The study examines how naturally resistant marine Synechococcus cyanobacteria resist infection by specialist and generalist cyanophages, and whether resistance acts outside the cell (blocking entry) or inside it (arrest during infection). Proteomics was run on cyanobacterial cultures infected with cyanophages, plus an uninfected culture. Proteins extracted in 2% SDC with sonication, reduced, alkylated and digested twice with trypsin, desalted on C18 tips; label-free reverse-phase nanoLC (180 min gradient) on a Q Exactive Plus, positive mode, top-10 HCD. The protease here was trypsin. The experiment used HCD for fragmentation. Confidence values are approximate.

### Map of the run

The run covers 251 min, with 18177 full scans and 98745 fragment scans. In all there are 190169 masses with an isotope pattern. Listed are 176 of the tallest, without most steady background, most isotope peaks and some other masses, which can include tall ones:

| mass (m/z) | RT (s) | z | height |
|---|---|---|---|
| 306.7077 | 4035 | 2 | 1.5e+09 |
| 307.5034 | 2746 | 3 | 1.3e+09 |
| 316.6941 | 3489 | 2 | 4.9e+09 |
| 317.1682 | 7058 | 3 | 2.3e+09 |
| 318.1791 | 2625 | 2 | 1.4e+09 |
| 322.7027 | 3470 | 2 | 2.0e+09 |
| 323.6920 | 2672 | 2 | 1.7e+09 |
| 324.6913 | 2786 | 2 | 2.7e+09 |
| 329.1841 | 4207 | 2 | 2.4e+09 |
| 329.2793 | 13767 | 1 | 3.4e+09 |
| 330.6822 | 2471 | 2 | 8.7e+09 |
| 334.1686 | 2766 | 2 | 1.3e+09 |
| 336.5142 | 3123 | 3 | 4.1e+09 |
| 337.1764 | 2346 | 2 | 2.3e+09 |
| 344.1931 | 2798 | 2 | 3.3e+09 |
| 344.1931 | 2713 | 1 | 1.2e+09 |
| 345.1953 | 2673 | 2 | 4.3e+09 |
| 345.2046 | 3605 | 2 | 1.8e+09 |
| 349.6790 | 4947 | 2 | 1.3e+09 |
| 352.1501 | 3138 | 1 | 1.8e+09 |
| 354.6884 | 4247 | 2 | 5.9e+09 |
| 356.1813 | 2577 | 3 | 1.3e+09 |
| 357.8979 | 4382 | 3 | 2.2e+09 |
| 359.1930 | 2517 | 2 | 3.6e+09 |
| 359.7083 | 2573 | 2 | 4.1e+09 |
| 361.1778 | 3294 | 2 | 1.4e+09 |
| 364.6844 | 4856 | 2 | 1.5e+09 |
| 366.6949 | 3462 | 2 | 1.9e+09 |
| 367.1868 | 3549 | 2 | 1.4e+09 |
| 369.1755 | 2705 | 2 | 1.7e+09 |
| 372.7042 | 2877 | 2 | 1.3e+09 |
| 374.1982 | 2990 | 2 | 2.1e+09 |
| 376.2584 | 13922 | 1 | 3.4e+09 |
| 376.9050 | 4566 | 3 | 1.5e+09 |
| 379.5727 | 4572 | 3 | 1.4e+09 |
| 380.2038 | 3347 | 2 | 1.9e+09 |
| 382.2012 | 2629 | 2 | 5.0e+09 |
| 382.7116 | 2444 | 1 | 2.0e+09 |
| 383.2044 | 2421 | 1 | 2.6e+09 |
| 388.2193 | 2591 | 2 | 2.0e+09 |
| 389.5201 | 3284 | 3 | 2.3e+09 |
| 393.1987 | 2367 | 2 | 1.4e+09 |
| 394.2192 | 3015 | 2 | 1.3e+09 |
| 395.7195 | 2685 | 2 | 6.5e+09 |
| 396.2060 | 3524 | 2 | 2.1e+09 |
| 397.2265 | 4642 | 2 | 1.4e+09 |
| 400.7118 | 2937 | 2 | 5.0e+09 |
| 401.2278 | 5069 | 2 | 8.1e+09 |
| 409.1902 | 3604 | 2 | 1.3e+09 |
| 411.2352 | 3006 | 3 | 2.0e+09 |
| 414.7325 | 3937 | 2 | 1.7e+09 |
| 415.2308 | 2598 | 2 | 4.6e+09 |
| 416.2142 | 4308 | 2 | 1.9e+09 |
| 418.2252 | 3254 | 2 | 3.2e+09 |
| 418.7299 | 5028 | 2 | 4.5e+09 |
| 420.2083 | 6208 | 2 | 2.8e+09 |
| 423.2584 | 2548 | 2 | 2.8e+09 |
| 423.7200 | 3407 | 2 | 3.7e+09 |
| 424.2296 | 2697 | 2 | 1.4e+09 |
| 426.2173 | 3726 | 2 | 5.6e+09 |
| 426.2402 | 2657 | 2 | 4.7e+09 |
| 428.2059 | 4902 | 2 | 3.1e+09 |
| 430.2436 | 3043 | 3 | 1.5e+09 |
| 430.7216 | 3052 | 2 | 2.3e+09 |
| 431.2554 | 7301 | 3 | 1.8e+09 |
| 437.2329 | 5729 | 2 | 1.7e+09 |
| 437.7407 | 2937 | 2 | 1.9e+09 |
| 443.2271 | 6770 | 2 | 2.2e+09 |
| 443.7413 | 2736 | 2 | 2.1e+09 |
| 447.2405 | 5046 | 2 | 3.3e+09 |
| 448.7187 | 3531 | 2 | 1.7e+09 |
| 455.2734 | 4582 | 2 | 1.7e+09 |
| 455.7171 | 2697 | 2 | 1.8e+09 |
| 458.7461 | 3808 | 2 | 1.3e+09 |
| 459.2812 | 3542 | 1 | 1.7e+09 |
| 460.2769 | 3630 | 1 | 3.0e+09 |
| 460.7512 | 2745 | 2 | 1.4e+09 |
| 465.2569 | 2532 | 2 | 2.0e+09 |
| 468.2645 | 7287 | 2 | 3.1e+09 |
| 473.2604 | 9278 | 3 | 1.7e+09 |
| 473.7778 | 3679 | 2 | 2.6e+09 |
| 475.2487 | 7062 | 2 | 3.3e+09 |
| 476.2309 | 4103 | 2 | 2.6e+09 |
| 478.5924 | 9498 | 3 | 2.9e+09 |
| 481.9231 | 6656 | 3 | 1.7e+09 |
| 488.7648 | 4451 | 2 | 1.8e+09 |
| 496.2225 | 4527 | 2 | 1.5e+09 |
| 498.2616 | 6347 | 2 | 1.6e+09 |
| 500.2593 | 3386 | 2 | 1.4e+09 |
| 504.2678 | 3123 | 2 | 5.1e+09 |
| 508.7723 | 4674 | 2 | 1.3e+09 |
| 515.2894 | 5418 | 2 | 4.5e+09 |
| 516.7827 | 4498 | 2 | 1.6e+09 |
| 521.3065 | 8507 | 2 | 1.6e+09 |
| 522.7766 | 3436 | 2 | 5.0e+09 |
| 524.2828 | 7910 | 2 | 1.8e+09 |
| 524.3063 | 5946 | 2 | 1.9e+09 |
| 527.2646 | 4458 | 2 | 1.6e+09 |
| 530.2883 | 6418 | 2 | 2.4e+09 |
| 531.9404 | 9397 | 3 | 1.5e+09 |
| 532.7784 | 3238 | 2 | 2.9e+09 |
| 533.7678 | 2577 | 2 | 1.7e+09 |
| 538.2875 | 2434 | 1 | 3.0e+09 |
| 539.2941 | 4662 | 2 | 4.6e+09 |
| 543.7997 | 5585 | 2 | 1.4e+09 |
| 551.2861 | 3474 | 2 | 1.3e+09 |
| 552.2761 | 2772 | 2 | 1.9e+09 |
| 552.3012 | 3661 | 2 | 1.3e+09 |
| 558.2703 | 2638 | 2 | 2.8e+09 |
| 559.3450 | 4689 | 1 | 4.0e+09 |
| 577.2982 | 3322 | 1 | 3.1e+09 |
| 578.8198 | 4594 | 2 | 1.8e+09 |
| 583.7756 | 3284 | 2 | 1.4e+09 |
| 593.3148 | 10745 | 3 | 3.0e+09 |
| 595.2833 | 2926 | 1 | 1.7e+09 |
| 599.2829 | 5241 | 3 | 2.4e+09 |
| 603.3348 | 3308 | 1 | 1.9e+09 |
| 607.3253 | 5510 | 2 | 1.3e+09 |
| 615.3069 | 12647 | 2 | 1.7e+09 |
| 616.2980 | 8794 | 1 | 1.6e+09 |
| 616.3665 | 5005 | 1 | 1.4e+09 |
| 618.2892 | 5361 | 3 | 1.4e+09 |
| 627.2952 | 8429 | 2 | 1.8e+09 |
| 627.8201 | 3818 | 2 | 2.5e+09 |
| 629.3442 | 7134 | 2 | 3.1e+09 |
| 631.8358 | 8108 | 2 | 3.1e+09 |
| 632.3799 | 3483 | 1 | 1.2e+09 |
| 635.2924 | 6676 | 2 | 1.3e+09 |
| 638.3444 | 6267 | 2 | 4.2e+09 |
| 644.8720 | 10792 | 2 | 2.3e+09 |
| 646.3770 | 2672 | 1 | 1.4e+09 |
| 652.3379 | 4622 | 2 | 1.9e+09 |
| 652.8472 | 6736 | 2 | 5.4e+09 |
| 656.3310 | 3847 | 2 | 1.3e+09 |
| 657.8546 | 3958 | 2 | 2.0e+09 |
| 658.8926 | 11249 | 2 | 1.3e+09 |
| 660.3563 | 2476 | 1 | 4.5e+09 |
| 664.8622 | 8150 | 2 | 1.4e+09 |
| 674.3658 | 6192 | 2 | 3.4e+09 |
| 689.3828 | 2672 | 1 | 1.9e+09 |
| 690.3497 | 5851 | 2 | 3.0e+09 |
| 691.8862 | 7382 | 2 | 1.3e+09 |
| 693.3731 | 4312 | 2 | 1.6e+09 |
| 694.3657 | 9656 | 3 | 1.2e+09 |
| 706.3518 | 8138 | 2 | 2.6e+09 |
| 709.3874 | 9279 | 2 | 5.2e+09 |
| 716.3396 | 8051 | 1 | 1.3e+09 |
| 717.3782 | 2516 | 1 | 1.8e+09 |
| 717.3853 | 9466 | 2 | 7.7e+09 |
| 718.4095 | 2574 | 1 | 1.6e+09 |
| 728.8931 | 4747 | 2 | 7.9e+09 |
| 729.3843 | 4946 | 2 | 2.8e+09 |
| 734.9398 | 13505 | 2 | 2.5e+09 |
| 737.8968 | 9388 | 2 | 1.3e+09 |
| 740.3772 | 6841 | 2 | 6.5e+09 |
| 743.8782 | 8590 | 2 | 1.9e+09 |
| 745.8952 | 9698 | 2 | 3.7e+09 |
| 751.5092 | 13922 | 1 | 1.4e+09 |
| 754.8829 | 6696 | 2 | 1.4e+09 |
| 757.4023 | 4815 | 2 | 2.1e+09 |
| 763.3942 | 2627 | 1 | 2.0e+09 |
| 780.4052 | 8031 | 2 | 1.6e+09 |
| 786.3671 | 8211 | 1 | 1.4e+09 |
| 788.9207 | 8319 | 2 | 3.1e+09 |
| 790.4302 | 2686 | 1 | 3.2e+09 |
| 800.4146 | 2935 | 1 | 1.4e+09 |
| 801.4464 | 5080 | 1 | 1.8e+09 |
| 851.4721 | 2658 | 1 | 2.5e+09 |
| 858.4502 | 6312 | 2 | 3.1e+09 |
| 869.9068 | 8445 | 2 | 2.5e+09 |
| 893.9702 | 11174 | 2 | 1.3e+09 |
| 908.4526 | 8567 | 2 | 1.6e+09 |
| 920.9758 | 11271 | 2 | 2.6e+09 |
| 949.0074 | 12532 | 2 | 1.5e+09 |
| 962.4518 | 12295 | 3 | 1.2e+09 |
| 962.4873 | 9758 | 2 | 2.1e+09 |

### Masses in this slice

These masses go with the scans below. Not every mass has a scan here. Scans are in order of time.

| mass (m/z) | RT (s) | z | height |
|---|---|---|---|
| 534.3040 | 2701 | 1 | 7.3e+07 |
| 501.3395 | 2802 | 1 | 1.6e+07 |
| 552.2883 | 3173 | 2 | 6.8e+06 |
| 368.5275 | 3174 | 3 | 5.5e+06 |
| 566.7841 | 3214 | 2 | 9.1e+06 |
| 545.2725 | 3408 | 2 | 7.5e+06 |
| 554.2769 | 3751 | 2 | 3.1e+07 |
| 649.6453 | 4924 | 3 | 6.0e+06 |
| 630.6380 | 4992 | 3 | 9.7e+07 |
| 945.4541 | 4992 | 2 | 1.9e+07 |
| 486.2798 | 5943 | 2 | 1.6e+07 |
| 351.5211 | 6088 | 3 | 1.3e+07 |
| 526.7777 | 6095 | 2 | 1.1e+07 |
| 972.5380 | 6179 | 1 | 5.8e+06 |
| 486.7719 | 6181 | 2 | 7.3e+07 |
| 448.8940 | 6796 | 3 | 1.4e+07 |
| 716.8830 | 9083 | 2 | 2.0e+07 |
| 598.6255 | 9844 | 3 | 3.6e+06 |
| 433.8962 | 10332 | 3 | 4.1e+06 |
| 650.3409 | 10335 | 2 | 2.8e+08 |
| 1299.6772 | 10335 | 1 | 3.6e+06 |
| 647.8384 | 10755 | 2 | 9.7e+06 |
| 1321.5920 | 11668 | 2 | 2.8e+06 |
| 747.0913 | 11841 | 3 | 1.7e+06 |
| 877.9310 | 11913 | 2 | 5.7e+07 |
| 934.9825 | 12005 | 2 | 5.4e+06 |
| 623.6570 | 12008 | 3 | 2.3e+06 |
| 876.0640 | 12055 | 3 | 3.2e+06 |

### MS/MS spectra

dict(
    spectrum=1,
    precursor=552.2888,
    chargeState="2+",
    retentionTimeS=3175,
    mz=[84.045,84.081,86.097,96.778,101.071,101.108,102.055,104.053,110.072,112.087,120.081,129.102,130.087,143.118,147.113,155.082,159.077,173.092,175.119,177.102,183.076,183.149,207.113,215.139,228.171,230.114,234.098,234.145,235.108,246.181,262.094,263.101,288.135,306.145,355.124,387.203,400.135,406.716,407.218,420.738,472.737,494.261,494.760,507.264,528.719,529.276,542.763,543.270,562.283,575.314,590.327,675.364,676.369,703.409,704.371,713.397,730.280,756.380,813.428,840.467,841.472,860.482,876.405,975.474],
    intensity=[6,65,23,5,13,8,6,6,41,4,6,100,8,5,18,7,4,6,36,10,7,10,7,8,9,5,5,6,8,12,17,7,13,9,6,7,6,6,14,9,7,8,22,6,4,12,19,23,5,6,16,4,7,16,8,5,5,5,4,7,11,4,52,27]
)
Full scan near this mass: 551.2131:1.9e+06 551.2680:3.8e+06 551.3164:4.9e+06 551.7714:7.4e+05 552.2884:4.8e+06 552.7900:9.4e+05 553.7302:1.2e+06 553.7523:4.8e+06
Sequence: KVGDESLAER
How sure: near certain
Identified fragments: {"84.05": "imm. E-H2O", "84.08": "imm. K-NH3", "86.10": "imm. L/I", "101.11": "a1", "102.06": "imm. E", "112.09": "imm. R-NH3", "175.12": "y1", "228.17": "b2", "575.31": "y5", "876.41": "y8", "975.47": "y9"}

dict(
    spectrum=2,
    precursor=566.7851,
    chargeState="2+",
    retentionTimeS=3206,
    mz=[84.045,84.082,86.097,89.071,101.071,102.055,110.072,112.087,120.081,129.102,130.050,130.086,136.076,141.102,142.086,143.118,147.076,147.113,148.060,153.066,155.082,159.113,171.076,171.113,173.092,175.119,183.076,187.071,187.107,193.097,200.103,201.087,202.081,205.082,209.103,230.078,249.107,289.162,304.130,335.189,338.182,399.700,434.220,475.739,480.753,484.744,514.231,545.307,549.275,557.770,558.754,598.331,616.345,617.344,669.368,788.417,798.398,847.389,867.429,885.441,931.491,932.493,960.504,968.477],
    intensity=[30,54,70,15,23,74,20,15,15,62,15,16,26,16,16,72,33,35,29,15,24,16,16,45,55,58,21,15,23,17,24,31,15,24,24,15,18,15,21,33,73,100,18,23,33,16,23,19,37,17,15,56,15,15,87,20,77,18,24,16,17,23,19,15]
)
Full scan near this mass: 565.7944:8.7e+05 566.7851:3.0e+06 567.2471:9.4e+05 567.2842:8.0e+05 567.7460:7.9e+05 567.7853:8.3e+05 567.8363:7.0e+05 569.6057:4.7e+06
Sequence: [Carbamidomethyl]-RLAEAAESTAG
How sure: toss-up
Other contenders: RLAE[Carbamidomethyl]AAESTAG [long shot]
The fragments leave the site open.
Identified fragments, taking the likeliest candidate: {"84.05": "imm. E-H2O", "86.10": "imm. L/I", "102.06": "imm. E", "112.09": "imm. R-NH3", "147.08": "y2", "335.19": "b6^2", "434.22": "b8-H2O^2", "484.74": "b9-H2O^2", "598.33": "b5", "669.37": "b6", "867.43": "b8-H2O", "885.44": "b8", "968.48": "b9-H2O"}

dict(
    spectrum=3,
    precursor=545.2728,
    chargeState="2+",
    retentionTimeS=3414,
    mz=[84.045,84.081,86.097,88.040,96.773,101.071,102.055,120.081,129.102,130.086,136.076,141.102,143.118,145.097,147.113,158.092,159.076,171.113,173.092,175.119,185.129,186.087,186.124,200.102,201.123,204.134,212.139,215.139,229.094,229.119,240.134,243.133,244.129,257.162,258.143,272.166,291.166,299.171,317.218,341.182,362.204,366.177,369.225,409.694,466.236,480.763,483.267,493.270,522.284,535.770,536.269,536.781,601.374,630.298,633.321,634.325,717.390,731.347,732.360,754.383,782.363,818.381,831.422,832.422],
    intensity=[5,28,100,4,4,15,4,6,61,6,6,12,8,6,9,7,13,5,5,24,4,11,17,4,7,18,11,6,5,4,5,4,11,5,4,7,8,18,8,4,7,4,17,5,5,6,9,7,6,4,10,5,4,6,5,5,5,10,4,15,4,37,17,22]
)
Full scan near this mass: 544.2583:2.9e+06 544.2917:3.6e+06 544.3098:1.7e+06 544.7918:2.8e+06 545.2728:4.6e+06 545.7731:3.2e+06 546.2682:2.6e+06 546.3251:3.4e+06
Sequence: TGISTM[Oxidation]NPPR
How sure: near certain
Identified fragments: {"86.10": "imm. L/I", "158.09": "y1-NH3", "159.08": "b2", "175.12": "y1", "240.13": "internal GIS-H2O", "258.14": "internal GIS", "341.18": "b4-H2O", "366.18": "y6^2", "369.23": "y3", "409.69": "y7^2", "466.24": "y8^2", "483.27": "y4", "536.27": "p-H2O^2", "630.30": "y5", "731.35": "y6", "754.38": "y7-CH4SO", "818.38": "b8"}

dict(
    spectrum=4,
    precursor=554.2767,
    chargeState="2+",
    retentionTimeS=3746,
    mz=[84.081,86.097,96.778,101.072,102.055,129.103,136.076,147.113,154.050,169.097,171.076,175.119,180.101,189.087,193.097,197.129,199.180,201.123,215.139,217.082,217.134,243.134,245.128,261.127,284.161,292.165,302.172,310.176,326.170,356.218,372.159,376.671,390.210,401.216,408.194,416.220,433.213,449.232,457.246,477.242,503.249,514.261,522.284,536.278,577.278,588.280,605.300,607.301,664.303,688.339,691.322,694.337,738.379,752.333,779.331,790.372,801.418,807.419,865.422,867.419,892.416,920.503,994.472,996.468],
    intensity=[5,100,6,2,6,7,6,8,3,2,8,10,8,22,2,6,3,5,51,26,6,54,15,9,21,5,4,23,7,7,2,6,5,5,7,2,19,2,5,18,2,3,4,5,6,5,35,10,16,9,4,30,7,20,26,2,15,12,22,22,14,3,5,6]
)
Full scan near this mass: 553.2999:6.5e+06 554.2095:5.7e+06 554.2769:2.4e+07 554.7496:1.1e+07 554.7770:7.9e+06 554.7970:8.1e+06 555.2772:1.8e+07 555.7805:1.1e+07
Sequence: LELM[Oxidation]QSSQR
How sure: near certain
Identified fragments: {"86.10": "imm. L/I", "101.07": "imm. Q", "102.06": "imm. E", "175.12": "y1", "215.14": "a2", "243.13": "b2", "261.13": "internal LM[Oxidation]", "356.22": "b3", "376.67": "y6^2", "390.21": "y3", "401.22": "y7-CH4SO^2", "433.21": "y7^2", "477.24": "y4", "503.25": "b4", "605.30": "y5", "688.34": "y6-CH4SO", "752.33": "y6", "801.42": "y7-CH4SO", "865.42": "y7"}

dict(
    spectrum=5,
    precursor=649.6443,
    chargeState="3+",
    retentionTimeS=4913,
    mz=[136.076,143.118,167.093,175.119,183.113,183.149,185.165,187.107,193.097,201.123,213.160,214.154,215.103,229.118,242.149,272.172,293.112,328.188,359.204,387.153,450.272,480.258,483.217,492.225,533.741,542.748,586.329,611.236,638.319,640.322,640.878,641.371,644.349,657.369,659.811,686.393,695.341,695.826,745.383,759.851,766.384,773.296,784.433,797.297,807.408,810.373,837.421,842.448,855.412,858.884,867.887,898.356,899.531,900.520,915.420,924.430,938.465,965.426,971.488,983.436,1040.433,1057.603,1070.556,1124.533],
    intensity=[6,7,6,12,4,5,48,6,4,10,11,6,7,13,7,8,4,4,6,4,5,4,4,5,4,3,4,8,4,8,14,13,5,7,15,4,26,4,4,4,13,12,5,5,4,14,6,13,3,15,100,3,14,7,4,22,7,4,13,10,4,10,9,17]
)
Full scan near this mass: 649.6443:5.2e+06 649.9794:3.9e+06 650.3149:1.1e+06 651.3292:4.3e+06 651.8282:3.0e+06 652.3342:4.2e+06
Sequence: VIDTEAH[Carbamidomethyl]GETAAGSQTFR
How sure: likely
Identified fragments: {"175.12": "y1", "185.17": "a2", "201.12": "internal ID-CO", "213.16": "b2", "229.12": "internal ID", "328.19": "b3", "638.32": "y5", "659.81": "y12^2", "695.34": "y6", "759.85": "y14^2", "766.38": "y7", "810.37": "y15^2", "837.42": "y8", "858.88": "y16-H2O^2", "867.89": "y16^2", "915.42": "y17-H2O^2", "924.43": "y17^2", "938.47": "y9", "1124.53": "y11"}

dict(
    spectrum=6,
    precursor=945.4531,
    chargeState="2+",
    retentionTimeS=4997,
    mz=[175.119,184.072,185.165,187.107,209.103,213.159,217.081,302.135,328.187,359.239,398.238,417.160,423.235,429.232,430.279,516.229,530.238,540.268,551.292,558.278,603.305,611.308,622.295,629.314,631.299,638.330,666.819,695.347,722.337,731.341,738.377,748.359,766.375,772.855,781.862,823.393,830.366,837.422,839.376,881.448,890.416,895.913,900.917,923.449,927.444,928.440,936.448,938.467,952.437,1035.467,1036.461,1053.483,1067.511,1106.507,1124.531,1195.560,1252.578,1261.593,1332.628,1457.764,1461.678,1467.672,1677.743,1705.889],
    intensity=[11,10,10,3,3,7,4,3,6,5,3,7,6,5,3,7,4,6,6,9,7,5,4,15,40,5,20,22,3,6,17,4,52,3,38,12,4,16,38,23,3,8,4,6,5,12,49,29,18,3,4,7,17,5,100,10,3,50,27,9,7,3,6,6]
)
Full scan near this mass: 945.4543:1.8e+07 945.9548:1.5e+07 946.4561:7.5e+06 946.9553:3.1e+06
Sequence: VIDTEAHGETAAGSQTFR
How sure: near certain
Identified fragments: {"175.12": "y1", "185.17": "a2", "209.10": "internal AH", "213.16": "b2", "217.08": "internal DT", "302.14": "internal TEA", "328.19": "b3", "417.16": "internal DTEA", "423.24": "y3", "429.23": "b4", "540.27": "b5-H2O", "551.29": "y4", "558.28": "b5", "611.31": "b6-H2O", "622.30": "y12-H2O^2", "629.31": "b6", "631.30": "y12^2", "638.33": "y5", "666.82": "y13^2", "695.35": "y6", "722.34": "y14-H2O^2", "731.34": "y14^2", "738.38": "a7", "748.36": "b7-H2O", "766.38": "b7", "772.86": "y15-H2O^2", "781.86": "y15^2", "823.39": "b8", "830.37": "y16-H2O^2", "837.42": "y8", "839.38": "y16^2", "895.91": "y17^2", "936.45": "p-H2O^2", "938.47": "y9", "952.44": "b9", "1035.47": "b10-H2O", "1053.48": "b10", "1067.51": "y10", "1106.51": "b11-H2O", "1124.53": "b11", "1195.56": "b12", "1252.58": "b13", "1261.59": "y12", "1332.63": "y13", "1461.68": "y14", "1467.67": "b15", "1677.74": "y16"}

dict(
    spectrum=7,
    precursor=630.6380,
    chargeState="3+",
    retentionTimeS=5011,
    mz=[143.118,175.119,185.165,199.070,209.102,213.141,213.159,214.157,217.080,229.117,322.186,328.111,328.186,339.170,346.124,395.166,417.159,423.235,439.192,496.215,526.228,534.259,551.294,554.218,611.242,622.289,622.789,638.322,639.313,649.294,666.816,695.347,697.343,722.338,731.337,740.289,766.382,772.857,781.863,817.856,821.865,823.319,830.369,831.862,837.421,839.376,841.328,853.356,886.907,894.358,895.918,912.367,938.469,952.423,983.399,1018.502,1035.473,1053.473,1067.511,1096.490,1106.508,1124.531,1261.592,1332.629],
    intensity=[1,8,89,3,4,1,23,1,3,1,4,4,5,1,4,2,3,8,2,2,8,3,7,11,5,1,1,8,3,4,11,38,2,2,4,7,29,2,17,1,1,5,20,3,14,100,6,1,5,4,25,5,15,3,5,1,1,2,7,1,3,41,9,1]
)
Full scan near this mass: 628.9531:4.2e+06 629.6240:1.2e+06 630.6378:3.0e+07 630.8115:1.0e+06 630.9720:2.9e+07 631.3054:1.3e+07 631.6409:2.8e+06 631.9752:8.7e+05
Same neutral mass as scan 6, in a different charge state and at about the same time. Recurring here: that scan's y10, y12, y13, y13^2, y14^2, y15^2, y16^2 and y17^2.
Sequence: VIDTEAHGETAAGSQTFR
How sure: near certain
Identified fragments: {"175.12": "y1", "185.17": "a2", "199.07": "internal DT-H2O", "209.10": "internal AH", "213.16": "b2", "217.08": "internal DT", "229.12": "internal ID", "322.19": "y2", "328.11": "internal DTE-H2O", "328.19": "b3", "339.17": "y6-H2O^2", "346.12": "internal DTE", "395.17": "internal EAHG", "417.16": "internal DTEA", "423.24": "y3", "439.19": "internal TEAH", "534.26": "y10^2", "551.29": "y4", "622.29": "y12-H2O^2", "622.79": "y12-NH3^2", "638.32": "y5", "666.82": "y13^2", "695.35": "y6", "722.34": "y14-H2O^2", "731.34": "y14^2", "772.86": "y15-H2O^2", "781.86": "y15^2", "830.37": "y16-H2O^2", "837.42": "y8", "839.38": "y16^2", "886.91": "y17-H2O^2", "895.92": "y17^2", "938.47": "y9", "1035.47": "b10-H2O", "1067.51": "y10", "1106.51": "b11-H2O", "1124.53": "b11", "1261.59": "y12", "1332.63": "y13"}

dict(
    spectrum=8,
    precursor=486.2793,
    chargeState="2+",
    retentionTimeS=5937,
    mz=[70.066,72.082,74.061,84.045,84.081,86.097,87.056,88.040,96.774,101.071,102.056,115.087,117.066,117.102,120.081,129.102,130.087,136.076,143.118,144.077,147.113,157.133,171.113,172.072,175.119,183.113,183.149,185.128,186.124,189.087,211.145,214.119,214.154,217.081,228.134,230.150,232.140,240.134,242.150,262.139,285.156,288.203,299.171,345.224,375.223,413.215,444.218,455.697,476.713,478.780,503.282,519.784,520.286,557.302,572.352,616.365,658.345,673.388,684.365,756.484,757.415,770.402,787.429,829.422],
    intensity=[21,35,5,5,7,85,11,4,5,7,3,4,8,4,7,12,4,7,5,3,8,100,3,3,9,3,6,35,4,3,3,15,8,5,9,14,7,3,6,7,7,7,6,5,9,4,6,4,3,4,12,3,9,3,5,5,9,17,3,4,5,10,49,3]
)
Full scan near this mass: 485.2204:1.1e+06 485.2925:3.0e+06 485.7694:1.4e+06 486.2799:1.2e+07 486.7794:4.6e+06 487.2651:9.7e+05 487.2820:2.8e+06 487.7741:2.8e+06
Sequence: ALNGIQLDK
How sure: near certain
Identified fragments: {"84.05": "imm. Q-NH3", "84.08": "imm. K-NH3", "86.10": "imm. L/I", "87.06": "imm. N", "88.04": "imm. D", "101.07": "imm. Q", "129.10": "y1-H2O", "130.09": "y1-NH3", "143.12": "internal GI-CO", "144.08": "internal NG-CO", "147.11": "y1", "157.13": "a2", "171.11": "internal GI", "172.07": "internal NG", "185.13": "b2", "214.15": "internal IQ-CO", "228.13": "internal LN", "242.15": "internal IQ", "262.14": "y2", "285.16": "internal LNG", "299.17": "b3", "375.22": "y3", "413.22": "internal NGIQ", "503.28": "y4", "616.37": "y5", "673.39": "y6", "770.40": "y7-NH3", "787.43": "y7"}

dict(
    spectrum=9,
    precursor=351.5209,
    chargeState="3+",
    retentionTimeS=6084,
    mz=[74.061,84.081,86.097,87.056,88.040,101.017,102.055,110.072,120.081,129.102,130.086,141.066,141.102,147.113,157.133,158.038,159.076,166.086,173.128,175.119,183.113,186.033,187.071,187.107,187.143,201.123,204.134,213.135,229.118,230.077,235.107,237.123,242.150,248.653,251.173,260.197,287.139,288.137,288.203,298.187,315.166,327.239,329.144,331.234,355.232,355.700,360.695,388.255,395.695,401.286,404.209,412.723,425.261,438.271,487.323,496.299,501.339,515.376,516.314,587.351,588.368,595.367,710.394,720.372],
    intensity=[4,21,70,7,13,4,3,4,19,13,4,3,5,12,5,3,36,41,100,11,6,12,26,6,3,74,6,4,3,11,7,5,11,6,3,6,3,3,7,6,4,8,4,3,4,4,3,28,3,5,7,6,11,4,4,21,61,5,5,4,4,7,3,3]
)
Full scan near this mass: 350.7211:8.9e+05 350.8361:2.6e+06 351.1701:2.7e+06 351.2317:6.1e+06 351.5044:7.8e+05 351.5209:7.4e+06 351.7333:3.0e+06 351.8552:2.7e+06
Sequence: DLNDVAHLR
How sure: near certain
Identified fragments: {"86.10": "imm. L/I", "87.06": "imm. N", "88.04": "a1", "110.07": "imm. H", "175.12": "y1", "201.12": "a2", "213.14": "y3^2", "229.12": "b2", "248.65": "y4^2", "288.20": "y2", "298.19": "y5^2", "315.17": "a3", "329.14": "internal NDV", "355.70": "y6^2", "404.21": "y7-NH3^2", "412.72": "y7^2", "425.26": "y3", "496.30": "y4", "595.37": "y5", "710.39": "y6"}

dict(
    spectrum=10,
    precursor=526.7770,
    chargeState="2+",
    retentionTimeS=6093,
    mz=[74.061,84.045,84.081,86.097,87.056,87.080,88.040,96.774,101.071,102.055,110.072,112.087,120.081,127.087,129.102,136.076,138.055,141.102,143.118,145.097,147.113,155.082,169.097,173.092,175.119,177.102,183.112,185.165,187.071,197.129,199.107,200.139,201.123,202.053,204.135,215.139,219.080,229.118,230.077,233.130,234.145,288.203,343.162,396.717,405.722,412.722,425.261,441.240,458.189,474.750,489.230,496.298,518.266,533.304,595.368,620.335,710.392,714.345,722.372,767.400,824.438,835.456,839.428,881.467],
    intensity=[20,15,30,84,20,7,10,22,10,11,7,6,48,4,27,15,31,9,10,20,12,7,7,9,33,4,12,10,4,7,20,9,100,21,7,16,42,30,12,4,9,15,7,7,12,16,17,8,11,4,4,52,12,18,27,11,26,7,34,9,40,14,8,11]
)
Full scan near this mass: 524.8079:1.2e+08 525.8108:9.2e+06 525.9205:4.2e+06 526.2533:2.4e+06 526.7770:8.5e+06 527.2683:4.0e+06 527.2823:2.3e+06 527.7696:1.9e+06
The same neutral mass as scan 9, at another charge and at about the same time. The peaks in common include that scan's b2, y1, y2, y3, y4, y5, y6 and y7^2.
Sequence: DLNDVAHLR
How sure: near certain
Identified fragments: {"86.10": "imm. L/I", "87.06": "imm. N", "88.04": "a1", "110.07": "imm. H", "112.09": "imm. R-NH3", "175.12": "y1", "201.12": "a2", "229.12": "b2", "230.08": "internal ND", "288.20": "y2", "343.16": "b3", "412.72": "y7^2", "425.26": "y3", "458.19": "b4", "496.30": "y4", "518.27": "p-NH3^2", "595.37": "y5", "710.39": "y6", "824.44": "y7"}

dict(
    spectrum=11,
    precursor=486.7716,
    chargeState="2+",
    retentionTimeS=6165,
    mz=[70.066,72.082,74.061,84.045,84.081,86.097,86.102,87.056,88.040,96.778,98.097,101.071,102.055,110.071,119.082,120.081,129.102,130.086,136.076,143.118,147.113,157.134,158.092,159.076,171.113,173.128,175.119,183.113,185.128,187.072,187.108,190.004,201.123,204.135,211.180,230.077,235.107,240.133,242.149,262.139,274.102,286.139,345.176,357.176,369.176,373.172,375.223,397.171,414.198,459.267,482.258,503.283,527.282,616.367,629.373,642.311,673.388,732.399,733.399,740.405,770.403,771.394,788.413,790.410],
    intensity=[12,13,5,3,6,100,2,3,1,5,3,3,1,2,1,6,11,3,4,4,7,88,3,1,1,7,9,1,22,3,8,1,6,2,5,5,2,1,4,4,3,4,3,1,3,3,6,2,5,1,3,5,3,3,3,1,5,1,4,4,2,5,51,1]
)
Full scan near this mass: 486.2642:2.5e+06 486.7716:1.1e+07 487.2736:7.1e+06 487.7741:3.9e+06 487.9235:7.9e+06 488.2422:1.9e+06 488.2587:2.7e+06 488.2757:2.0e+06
Relative to scan 8, this peptide measures about 0.98 Da heavier. Shared peaks include scan 8's b2, y1, y2, y3, y4, y5 and y6. Shifted by that mass: that scan's y7 to 788.41.
Sequence: ALN[Deamidated]GIQLDK
How sure: near certain
Identified fragments: {"84.05": "imm. Q-NH3", "84.08": "imm. K-NH3", "86.10": "imm. L/I", "88.04": "imm. D", "101.07": "imm. Q", "129.10": "y1-H2O", "130.09": "y1-NH3", "143.12": "internal GI-CO", "147.11": "y1", "157.13": "a2", "171.11": "internal GI", "185.13": "b2", "242.15": "internal IQ", "262.14": "y2", "286.14": "internal LN[Deamidated]G", "357.18": "b4", "375.22": "y3", "414.20": "internal N[Deamidated]GIQ", "503.28": "y4", "616.37": "y5", "673.39": "y6", "770.40": "y7-H2O", "771.39": "y7-NH3", "788.41": "y7"}

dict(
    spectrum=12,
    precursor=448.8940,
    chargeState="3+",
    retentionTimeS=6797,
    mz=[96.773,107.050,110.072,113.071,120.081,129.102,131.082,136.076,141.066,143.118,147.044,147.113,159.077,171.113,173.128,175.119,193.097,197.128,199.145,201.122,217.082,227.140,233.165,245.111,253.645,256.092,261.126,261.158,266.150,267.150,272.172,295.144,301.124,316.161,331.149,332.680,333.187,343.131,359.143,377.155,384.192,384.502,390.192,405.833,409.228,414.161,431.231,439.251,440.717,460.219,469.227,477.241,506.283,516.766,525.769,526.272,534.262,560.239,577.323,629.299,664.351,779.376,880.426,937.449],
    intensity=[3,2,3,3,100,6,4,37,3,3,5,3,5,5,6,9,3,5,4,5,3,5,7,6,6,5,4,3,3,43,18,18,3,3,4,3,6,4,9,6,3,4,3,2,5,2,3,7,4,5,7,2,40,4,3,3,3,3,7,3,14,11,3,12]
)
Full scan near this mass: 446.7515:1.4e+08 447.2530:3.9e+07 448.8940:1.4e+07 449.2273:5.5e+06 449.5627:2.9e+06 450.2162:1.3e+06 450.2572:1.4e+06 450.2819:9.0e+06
Sequence: FFLGTDSAPHPR
How sure: near certain
Identified fragments: {"110.07": "imm. H", "120.08": "imm. F", "131.08": "internal GT-CO", "141.07": "internal GT-H2O", "143.12": "internal LG-CO", "159.08": "internal GT", "171.11": "internal LG", "175.12": "y1", "217.08": "internal TD", "233.17": "internal FL-CO", "253.65": "y4^2", "261.16": "internal FL", "267.15": "a2", "272.17": "y2", "295.14": "b2", "332.68": "y6^2", "390.19": "y7^2", "409.23": "y3", "440.72": "y8^2", "460.22": "y9-H2O^2", "469.23": "y9^2", "506.28": "y4", "516.77": "y10-H2O^2", "525.77": "y10^2", "526.27": "y10^2 M+1", "577.32": "y5", "664.35": "y6", "779.38": "y7", "880.43": "y8", "937.45": "y9"}

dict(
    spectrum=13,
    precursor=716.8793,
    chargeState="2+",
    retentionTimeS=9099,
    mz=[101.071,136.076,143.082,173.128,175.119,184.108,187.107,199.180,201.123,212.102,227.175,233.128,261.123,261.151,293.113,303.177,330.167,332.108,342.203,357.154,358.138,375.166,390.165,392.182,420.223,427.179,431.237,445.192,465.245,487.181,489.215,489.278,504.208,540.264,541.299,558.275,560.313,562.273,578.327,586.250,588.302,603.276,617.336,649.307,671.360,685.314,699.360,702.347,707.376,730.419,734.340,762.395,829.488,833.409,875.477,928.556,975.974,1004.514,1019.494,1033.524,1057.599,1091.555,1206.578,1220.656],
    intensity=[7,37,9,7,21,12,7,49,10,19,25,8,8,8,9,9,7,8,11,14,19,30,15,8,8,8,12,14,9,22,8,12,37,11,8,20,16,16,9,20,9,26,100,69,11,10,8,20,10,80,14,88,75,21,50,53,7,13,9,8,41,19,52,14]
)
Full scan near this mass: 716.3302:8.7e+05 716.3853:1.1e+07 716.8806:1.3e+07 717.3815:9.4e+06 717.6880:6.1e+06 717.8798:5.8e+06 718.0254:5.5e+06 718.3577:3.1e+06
Sequence: ILDSELLSMQQR
How sure: near certain
Identified fragments: {"101.07": "imm. Q", "175.12": "y1", "199.18": "a2", "227.18": "b2", "303.18": "y2", "330.17": "internal SEL", "332.11": "internal DSE", "342.20": "b3", "431.24": "y3", "445.19": "internal LDSE", "540.26": "b5-H2O", "558.28": "b5", "562.27": "y4", "649.31": "y5", "671.36": "b6", "762.40": "y6", "875.48": "y7", "1004.51": "y8", "1091.56": "y9", "1206.58": "y10"}
Probable second peptide in the scan: NPYEVVIGAGGLSR, charge 2, m/z 716.38; its peaks: b2 212.10, b3 375.17, y5 489.28, b4 504.21, y6 560.31, b5 603.28, y7 617.34, b6 702.35, y8 730.42, y9 829.49, y10 928.56, y11 1057.60, y12 1220.66

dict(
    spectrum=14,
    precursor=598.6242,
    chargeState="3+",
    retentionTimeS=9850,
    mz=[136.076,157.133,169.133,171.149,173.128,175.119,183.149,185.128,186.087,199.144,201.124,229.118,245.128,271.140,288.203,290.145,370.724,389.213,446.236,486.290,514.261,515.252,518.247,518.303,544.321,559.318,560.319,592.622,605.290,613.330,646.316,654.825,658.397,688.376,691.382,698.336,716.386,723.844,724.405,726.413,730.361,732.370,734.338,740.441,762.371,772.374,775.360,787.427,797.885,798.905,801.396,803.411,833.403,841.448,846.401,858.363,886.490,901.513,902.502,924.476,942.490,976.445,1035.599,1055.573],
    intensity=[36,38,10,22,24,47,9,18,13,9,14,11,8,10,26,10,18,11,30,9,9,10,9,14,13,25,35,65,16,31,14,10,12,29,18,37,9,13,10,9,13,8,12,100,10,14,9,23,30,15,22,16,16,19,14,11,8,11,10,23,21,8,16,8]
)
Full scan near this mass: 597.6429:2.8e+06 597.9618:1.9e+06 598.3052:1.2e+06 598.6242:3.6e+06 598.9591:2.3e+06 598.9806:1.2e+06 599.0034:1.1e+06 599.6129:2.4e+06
Sequence: QAAQSVIVEAEQEVDR and a sodium ion in place of a proton (+21.982 Da), position not fixed by the fragments
How sure: very likely
Identified fragments: {"175.12": "y1", "271.14": "b3", "290.15": "y2", "389.21": "y3", "518.25": "y4", "592.62": "p-H2O^3", "605.29": "y10^2", "646.32": "y5", "654.83": "y11^2", "698.34": "y12^2", "762.37": "y13^2", "775.36": "y6", "797.89": "y14^2", "833.40": "y15^2", "846.40": "y7"}

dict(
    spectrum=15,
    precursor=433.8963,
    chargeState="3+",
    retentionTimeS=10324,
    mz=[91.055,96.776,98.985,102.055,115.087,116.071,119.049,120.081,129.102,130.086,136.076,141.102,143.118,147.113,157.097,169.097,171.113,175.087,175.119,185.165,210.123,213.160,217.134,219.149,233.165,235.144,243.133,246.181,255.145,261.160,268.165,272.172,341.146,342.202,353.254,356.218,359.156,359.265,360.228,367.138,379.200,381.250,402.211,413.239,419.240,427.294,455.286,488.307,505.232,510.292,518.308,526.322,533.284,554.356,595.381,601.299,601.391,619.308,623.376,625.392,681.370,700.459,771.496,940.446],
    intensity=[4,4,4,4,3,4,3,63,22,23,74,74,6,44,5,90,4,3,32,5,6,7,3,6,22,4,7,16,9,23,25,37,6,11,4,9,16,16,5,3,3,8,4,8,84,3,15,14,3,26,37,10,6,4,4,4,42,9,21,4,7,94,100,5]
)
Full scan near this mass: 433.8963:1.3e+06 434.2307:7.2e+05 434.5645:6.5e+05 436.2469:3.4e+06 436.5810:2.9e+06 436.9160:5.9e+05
Sequence: FLVGSDYVFPR
How sure: near certain
Identified fragments: {"120.08": "imm. F", "136.08": "imm. Y", "175.12": "y1", "210.12": "y3^2", "233.17": "a2", "255.15": "y2-NH3", "261.16": "b2", "272.17": "y2", "359.16": "internal VGSD", "360.23": "b3", "402.21": "y3-NH3", "419.24": "y3", "518.31": "y4", "601.30": "b6-H2O", "619.31": "b6", "681.37": "y5", "940.45": "y8"}

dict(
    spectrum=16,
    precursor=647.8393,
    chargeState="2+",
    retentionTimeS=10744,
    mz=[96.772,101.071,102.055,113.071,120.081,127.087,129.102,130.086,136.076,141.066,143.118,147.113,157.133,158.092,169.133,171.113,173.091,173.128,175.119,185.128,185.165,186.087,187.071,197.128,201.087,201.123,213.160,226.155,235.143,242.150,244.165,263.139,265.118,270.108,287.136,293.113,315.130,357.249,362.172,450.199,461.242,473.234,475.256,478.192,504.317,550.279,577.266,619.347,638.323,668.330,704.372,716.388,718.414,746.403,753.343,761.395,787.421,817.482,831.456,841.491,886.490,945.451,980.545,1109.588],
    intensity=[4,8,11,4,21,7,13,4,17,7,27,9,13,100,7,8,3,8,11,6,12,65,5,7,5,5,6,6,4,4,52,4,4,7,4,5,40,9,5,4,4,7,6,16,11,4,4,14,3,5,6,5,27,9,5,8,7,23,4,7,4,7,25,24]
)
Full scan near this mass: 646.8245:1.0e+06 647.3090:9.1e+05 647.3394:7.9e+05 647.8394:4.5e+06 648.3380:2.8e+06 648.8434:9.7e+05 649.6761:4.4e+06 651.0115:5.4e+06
Sequence: [Carbamidomethyl]-GAEYVVDFLPK
How sure: likely
Identified fragments: {"102.06": "imm. E", "120.08": "imm. F", "129.10": "y1-H2O", "130.09": "y1-NH3", "136.08": "imm. Y", "147.11": "y1", "158.09": "a2", "173.09": "internal AE-CO", "186.09": "b2", "201.09": "internal AE", "226.16": "y2-H2O", "235.14": "internal YV-CO", "244.17": "y2", "263.14": "internal YV", "265.12": "internal EY-CO", "287.14": "a3", "293.11": "internal EY", "315.13": "b3", "357.25": "y3", "362.17": "internal VDF", "450.20": "a4", "461.24": "internal VVDF", "475.26": "internal VDFL", "478.19": "b4", "504.32": "y4", "577.27": "b5", "619.35": "y5", "718.41": "y6", "817.48": "y7", "980.55": "y8", "1109.59": "y9"}

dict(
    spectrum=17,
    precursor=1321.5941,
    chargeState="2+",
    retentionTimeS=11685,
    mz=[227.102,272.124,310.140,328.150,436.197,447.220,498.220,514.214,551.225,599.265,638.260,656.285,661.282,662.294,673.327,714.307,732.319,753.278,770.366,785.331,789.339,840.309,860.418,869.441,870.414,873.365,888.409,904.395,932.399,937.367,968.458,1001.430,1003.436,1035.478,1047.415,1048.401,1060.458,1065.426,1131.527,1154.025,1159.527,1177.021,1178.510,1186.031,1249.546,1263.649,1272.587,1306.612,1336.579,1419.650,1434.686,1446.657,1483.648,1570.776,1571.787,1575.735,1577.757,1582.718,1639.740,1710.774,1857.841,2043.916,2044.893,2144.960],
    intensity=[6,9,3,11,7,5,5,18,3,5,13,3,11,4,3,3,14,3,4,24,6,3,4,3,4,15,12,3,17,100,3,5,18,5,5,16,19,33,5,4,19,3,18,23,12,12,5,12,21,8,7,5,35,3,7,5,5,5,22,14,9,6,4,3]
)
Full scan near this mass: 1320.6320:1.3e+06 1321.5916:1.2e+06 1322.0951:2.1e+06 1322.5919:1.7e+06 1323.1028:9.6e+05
Sequence: [Carbamidomethyl]-VDPETGEFAGVFSAIQPSDSDM[Oxidation]GGR
How sure: likely
Identified fragments: {"227.10": "internal PE", "272.12": "b2", "310.14": "internal PET-H2O", "328.15": "internal PET", "436.20": "y4", "498.22": "b4", "514.21": "internal PETGE", "551.23": "y5", "599.27": "b5", "638.26": "y6", "656.29": "b6", "661.28": "internal PETGEF", "753.28": "y7", "785.33": "b7", "840.31": "y8", "873.37": "y9-CH4SO", "932.40": "b8", "937.37": "y9", "1001.43": "y10-CH4SO", "1003.44": "b9", "1047.42": "y10-H2O", "1048.40": "y10-NH3", "1060.46": "b10", "1065.43": "y10", "1131.53": "a11", "1154.03": "y23-CH4SO^2", "1159.53": "b11", "1177.02": "y23-H2O^2", "1178.51": "y11", "1186.03": "y23^2", "1249.55": "y12", "1272.59": "y13-CH4SO", "1336.58": "y13", "1419.65": "y14-CH4SO", "1446.66": "b14-H2O", "1483.65": "y14", "1575.74": "y16-CH4SO", "1577.76": "b15", "1582.72": "y15", "1639.74": "y16", "1710.77": "y17", "1857.84": "y18", "2043.92": "y20", "2144.96": "y21"}

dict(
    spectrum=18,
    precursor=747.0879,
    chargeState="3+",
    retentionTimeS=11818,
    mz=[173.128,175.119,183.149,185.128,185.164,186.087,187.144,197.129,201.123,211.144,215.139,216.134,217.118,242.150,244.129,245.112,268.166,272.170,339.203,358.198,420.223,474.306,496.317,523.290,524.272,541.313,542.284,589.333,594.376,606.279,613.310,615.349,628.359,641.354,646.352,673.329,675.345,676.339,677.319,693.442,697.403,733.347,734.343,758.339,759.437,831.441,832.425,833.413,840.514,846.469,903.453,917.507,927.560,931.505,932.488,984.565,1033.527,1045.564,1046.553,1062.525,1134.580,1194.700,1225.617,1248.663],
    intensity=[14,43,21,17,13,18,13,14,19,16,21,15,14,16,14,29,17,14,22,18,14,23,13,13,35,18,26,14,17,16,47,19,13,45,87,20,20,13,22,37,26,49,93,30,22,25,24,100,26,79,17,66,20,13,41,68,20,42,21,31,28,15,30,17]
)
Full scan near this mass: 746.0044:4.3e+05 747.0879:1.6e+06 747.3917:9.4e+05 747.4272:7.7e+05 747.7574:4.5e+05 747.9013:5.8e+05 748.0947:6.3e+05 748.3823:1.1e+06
Sequence: GVRPALVFSGPLQASLGDSLVR
How sure: near certain
Identified fragments: {"175.12": "y1", "268.17": "internal GPL", "339.20": "internal PLQ", "474.31": "y4", "523.29": "y10^2", "541.31": "b11^2", "589.33": "y5", "594.38": "b6", "615.35": "internal PALVFS", "628.36": "y12^2", "646.35": "y6", "693.44": "b7", "697.40": "b14^2", "759.44": "y7", "840.51": "b8", "846.47": "y8", "917.51": "y9", "984.57": "b10", "1045.56": "y10", "1194.70": "b12"}

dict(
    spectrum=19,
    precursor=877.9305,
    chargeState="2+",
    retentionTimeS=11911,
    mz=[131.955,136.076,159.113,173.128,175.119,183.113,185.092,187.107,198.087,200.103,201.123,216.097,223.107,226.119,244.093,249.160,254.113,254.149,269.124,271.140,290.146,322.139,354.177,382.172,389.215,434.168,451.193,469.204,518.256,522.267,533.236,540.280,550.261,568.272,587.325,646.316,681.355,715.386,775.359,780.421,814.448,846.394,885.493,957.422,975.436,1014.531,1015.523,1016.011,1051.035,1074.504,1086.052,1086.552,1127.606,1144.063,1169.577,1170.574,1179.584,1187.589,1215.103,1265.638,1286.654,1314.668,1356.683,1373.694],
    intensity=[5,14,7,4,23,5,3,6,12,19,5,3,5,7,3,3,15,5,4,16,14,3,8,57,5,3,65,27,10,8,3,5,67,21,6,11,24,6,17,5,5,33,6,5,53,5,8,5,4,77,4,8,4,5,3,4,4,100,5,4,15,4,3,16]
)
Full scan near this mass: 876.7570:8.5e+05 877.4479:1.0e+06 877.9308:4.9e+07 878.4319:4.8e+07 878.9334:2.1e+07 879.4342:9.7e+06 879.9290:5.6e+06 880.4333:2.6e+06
Against scan 14, this peptide measures about 39.00 Da lighter. Recurring here: scan 14's y1, y2, y3, y4, y5, y6 and y7.
Sequence: [Gln->pyro-Glu]-QAAQSVIVEAEQEVDR
How sure: near certain
Identified fragments: {"159.11": "internal SV-CO", "175.12": "y1", "187.11": "internal SV", "198.09": "internal QS-H2O", "200.10": "internal AQ", "216.10": "internal QS", "226.12": "a3", "254.11": "b3", "271.14": "internal AAQ", "290.15": "y2", "354.18": "a4", "382.17": "b4", "389.22": "y3", "451.19": "b5-H2O", "469.20": "b5", "518.26": "y4", "540.28": "a6", "550.26": "b6-H2O", "568.27": "b6", "646.32": "y5", "681.36": "b7", "775.36": "y6", "780.42": "b8", "846.39": "y7", "957.42": "y8-H2O", "975.44": "y8", "1074.50": "y9", "1169.58": "y10-H2O", "1170.57": "y10-H2O M+1", "1187.59": "y10", "1286.65": "y11", "1373.69": "y12"}

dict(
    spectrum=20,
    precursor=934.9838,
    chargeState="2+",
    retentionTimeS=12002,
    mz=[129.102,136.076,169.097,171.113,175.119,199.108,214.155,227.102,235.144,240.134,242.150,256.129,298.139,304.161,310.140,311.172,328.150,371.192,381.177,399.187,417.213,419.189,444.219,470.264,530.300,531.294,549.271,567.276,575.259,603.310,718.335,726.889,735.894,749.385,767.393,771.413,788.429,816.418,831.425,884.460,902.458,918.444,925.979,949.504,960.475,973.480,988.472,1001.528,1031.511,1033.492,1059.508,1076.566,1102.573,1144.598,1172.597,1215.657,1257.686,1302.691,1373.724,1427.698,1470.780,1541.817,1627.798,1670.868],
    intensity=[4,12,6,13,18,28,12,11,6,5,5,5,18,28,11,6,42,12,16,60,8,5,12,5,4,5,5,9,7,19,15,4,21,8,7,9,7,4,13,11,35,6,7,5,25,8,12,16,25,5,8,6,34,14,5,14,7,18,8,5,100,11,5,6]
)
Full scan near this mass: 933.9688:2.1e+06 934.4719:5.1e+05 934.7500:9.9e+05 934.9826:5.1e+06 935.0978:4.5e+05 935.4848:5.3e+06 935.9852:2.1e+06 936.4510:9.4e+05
Sequence: TPEAPASLTVAIDALDER
How sure: near certain
Identified fragments: {"169.10": "internal AP", "171.11": "a2", "175.12": "y1", "199.11": "b2", "227.10": "internal PE", "240.13": "internal APA", "256.13": "internal PAS", "298.14": "internal PEA", "304.16": "y2", "310.14": "b3-H2O", "328.15": "b3", "371.19": "a4", "381.18": "b4-H2O", "399.19": "b4", "419.19": "y3", "470.26": "internal PASLT", "549.27": "b6-H2O", "567.28": "b6", "603.31": "y5", "718.34": "y6", "726.89": "y14-H2O^2", "735.89": "y14^2", "749.39": "b8-H2O", "767.39": "b8", "771.41": "y15^2", "831.43": "y7", "884.46": "y17^2", "902.46": "y8", "925.98": "p-H2O^2", "949.50": "b10-H2O", "1001.53": "y9", "1102.57": "y10", "1215.66": "y11", "1302.69": "y12", "1373.72": "y13", "1470.78": "y14", "1541.82": "y15", "1670.87": "y16"}

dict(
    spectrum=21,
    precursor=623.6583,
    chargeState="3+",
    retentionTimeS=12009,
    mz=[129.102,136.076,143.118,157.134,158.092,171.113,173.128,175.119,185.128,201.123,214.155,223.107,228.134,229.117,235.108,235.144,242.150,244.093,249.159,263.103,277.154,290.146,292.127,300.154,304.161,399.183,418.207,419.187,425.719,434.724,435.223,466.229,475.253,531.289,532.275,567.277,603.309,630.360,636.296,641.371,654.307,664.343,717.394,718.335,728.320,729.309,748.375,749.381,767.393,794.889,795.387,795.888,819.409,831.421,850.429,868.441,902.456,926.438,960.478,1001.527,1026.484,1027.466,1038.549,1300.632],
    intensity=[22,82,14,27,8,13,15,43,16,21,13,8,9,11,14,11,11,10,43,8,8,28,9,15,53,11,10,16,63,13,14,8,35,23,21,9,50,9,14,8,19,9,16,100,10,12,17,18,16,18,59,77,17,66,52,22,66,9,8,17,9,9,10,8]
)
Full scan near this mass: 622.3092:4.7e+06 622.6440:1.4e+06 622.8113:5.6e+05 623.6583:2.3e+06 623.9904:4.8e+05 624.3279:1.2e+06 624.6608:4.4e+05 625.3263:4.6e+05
The same neutral mass as scan 20, at another charge and at about the same time. Recurring here: that scan's y1, y2, y3, y5, y6, y7, y8 and y9.
Sequence: TPEAPASLTVAIDALDER
How sure: near certain
Identified fragments: {"157.13": "internal AI-CO", "158.09": "y1-NH3", "171.11": "a2", "173.13": "internal SL-CO", "175.12": "y1", "185.13": "internal AI", "201.12": "internal SL", "229.12": "internal ID", "300.15": "a3", "304.16": "y2", "399.18": "b4", "419.19": "y3", "466.23": "internal PEAPA", "532.28": "y4", "567.28": "b6", "603.31": "y5", "636.30": "b7-H2O", "654.31": "b7", "718.34": "y6", "749.38": "b8-H2O", "767.39": "b8", "831.42": "y7", "850.43": "b9-H2O", "868.44": "b9", "902.46": "y8", "1001.53": "y9", "1038.55": "b11"}

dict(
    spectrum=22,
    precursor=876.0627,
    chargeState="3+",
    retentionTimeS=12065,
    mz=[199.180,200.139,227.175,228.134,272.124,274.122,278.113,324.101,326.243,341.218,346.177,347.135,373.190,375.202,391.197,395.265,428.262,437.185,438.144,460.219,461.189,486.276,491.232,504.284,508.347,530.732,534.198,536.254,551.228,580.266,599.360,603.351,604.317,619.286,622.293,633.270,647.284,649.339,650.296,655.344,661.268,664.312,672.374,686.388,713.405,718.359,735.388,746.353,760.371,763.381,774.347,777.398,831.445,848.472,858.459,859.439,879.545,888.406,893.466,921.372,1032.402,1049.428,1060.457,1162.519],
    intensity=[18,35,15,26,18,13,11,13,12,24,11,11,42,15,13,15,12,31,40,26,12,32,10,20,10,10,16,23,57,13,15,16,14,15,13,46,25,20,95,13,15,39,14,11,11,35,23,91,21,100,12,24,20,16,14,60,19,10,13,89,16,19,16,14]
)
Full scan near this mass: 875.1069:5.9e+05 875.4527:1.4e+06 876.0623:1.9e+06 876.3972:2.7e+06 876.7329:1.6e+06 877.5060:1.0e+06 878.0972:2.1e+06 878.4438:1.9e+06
Sequence: [Carbamidomethyl]-VDPETGEFAGVFSAIQPSDSDMGGR
How sure: long shot
Other contenders: VD[Carbamidomethyl]PETGEFAGVFSAIQPSDSDMGGR [long shot]
The fragments leave the site open.
Identified fragments, taking the likeliest candidate: {"272.12": "b2", "461.19": "y9^2", "921.37": "y9", "1032.40": "y10-NH3", "1049.43": "y10", "1060.46": "b10", "1162.52": "y11"}

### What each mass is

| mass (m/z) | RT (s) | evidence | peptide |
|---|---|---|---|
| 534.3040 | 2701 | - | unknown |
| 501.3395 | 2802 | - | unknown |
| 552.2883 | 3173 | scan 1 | KVGDESLAER |
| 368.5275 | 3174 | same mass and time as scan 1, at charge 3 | KVGDESLAER |
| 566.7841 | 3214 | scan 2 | [Carbamidomethyl]-RLAEAAESTAG (uncertain) |
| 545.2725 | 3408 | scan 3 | TGISTM[Oxidation]NPPR |
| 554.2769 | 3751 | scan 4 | LELM[Oxidation]QSSQR |
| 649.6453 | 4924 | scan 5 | VIDTEAH[Carbamidomethyl]GETAAGSQTFR (uncertain) |
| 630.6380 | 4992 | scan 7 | VIDTEAHGETAAGSQTFR |
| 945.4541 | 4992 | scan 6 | VIDTEAHGETAAGSQTFR |
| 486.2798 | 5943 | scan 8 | ALNGIQLDK |
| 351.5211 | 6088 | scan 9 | DLNDVAHLR |
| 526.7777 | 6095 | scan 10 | DLNDVAHLR |
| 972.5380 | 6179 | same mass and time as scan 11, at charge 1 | ALN[Deamidated]GIQLDK |
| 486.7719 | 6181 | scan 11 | ALN[Deamidated]GIQLDK |
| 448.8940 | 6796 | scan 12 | FFLGTDSAPHPR |
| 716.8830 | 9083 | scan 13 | ILDSELLSMQQR |
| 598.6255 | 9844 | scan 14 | QAAQSVIVEAEQEVDR with a sodium ion in place of a proton (+21.982 Da) (unlocalised) |
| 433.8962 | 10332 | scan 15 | FLVGSDYVFPR |
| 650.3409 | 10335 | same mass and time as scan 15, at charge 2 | FLVGSDYVFPR |
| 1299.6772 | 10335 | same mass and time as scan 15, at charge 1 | FLVGSDYVFPR |
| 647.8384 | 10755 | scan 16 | [Carbamidomethyl]-GAEYVVDFLPK (uncertain) |
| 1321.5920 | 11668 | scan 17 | [Carbamidomethyl]-VDPETGEFAGVFSAIQPSDSDM[Oxidation]GGR (uncertain) |
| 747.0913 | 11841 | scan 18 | GVRPALVFSGPLQASLGDSLVR |
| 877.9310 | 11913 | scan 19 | [Gln->pyro-Glu]-QAAQSVIVEAEQEVDR |
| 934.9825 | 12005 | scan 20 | TPEAPASLTVAIDALDER |
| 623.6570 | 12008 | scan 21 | TPEAPASLTVAIDALDER |
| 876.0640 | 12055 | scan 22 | [Carbamidomethyl]-VDPETGEFAGVFSAIQPSDSDMGGR (only a guess) |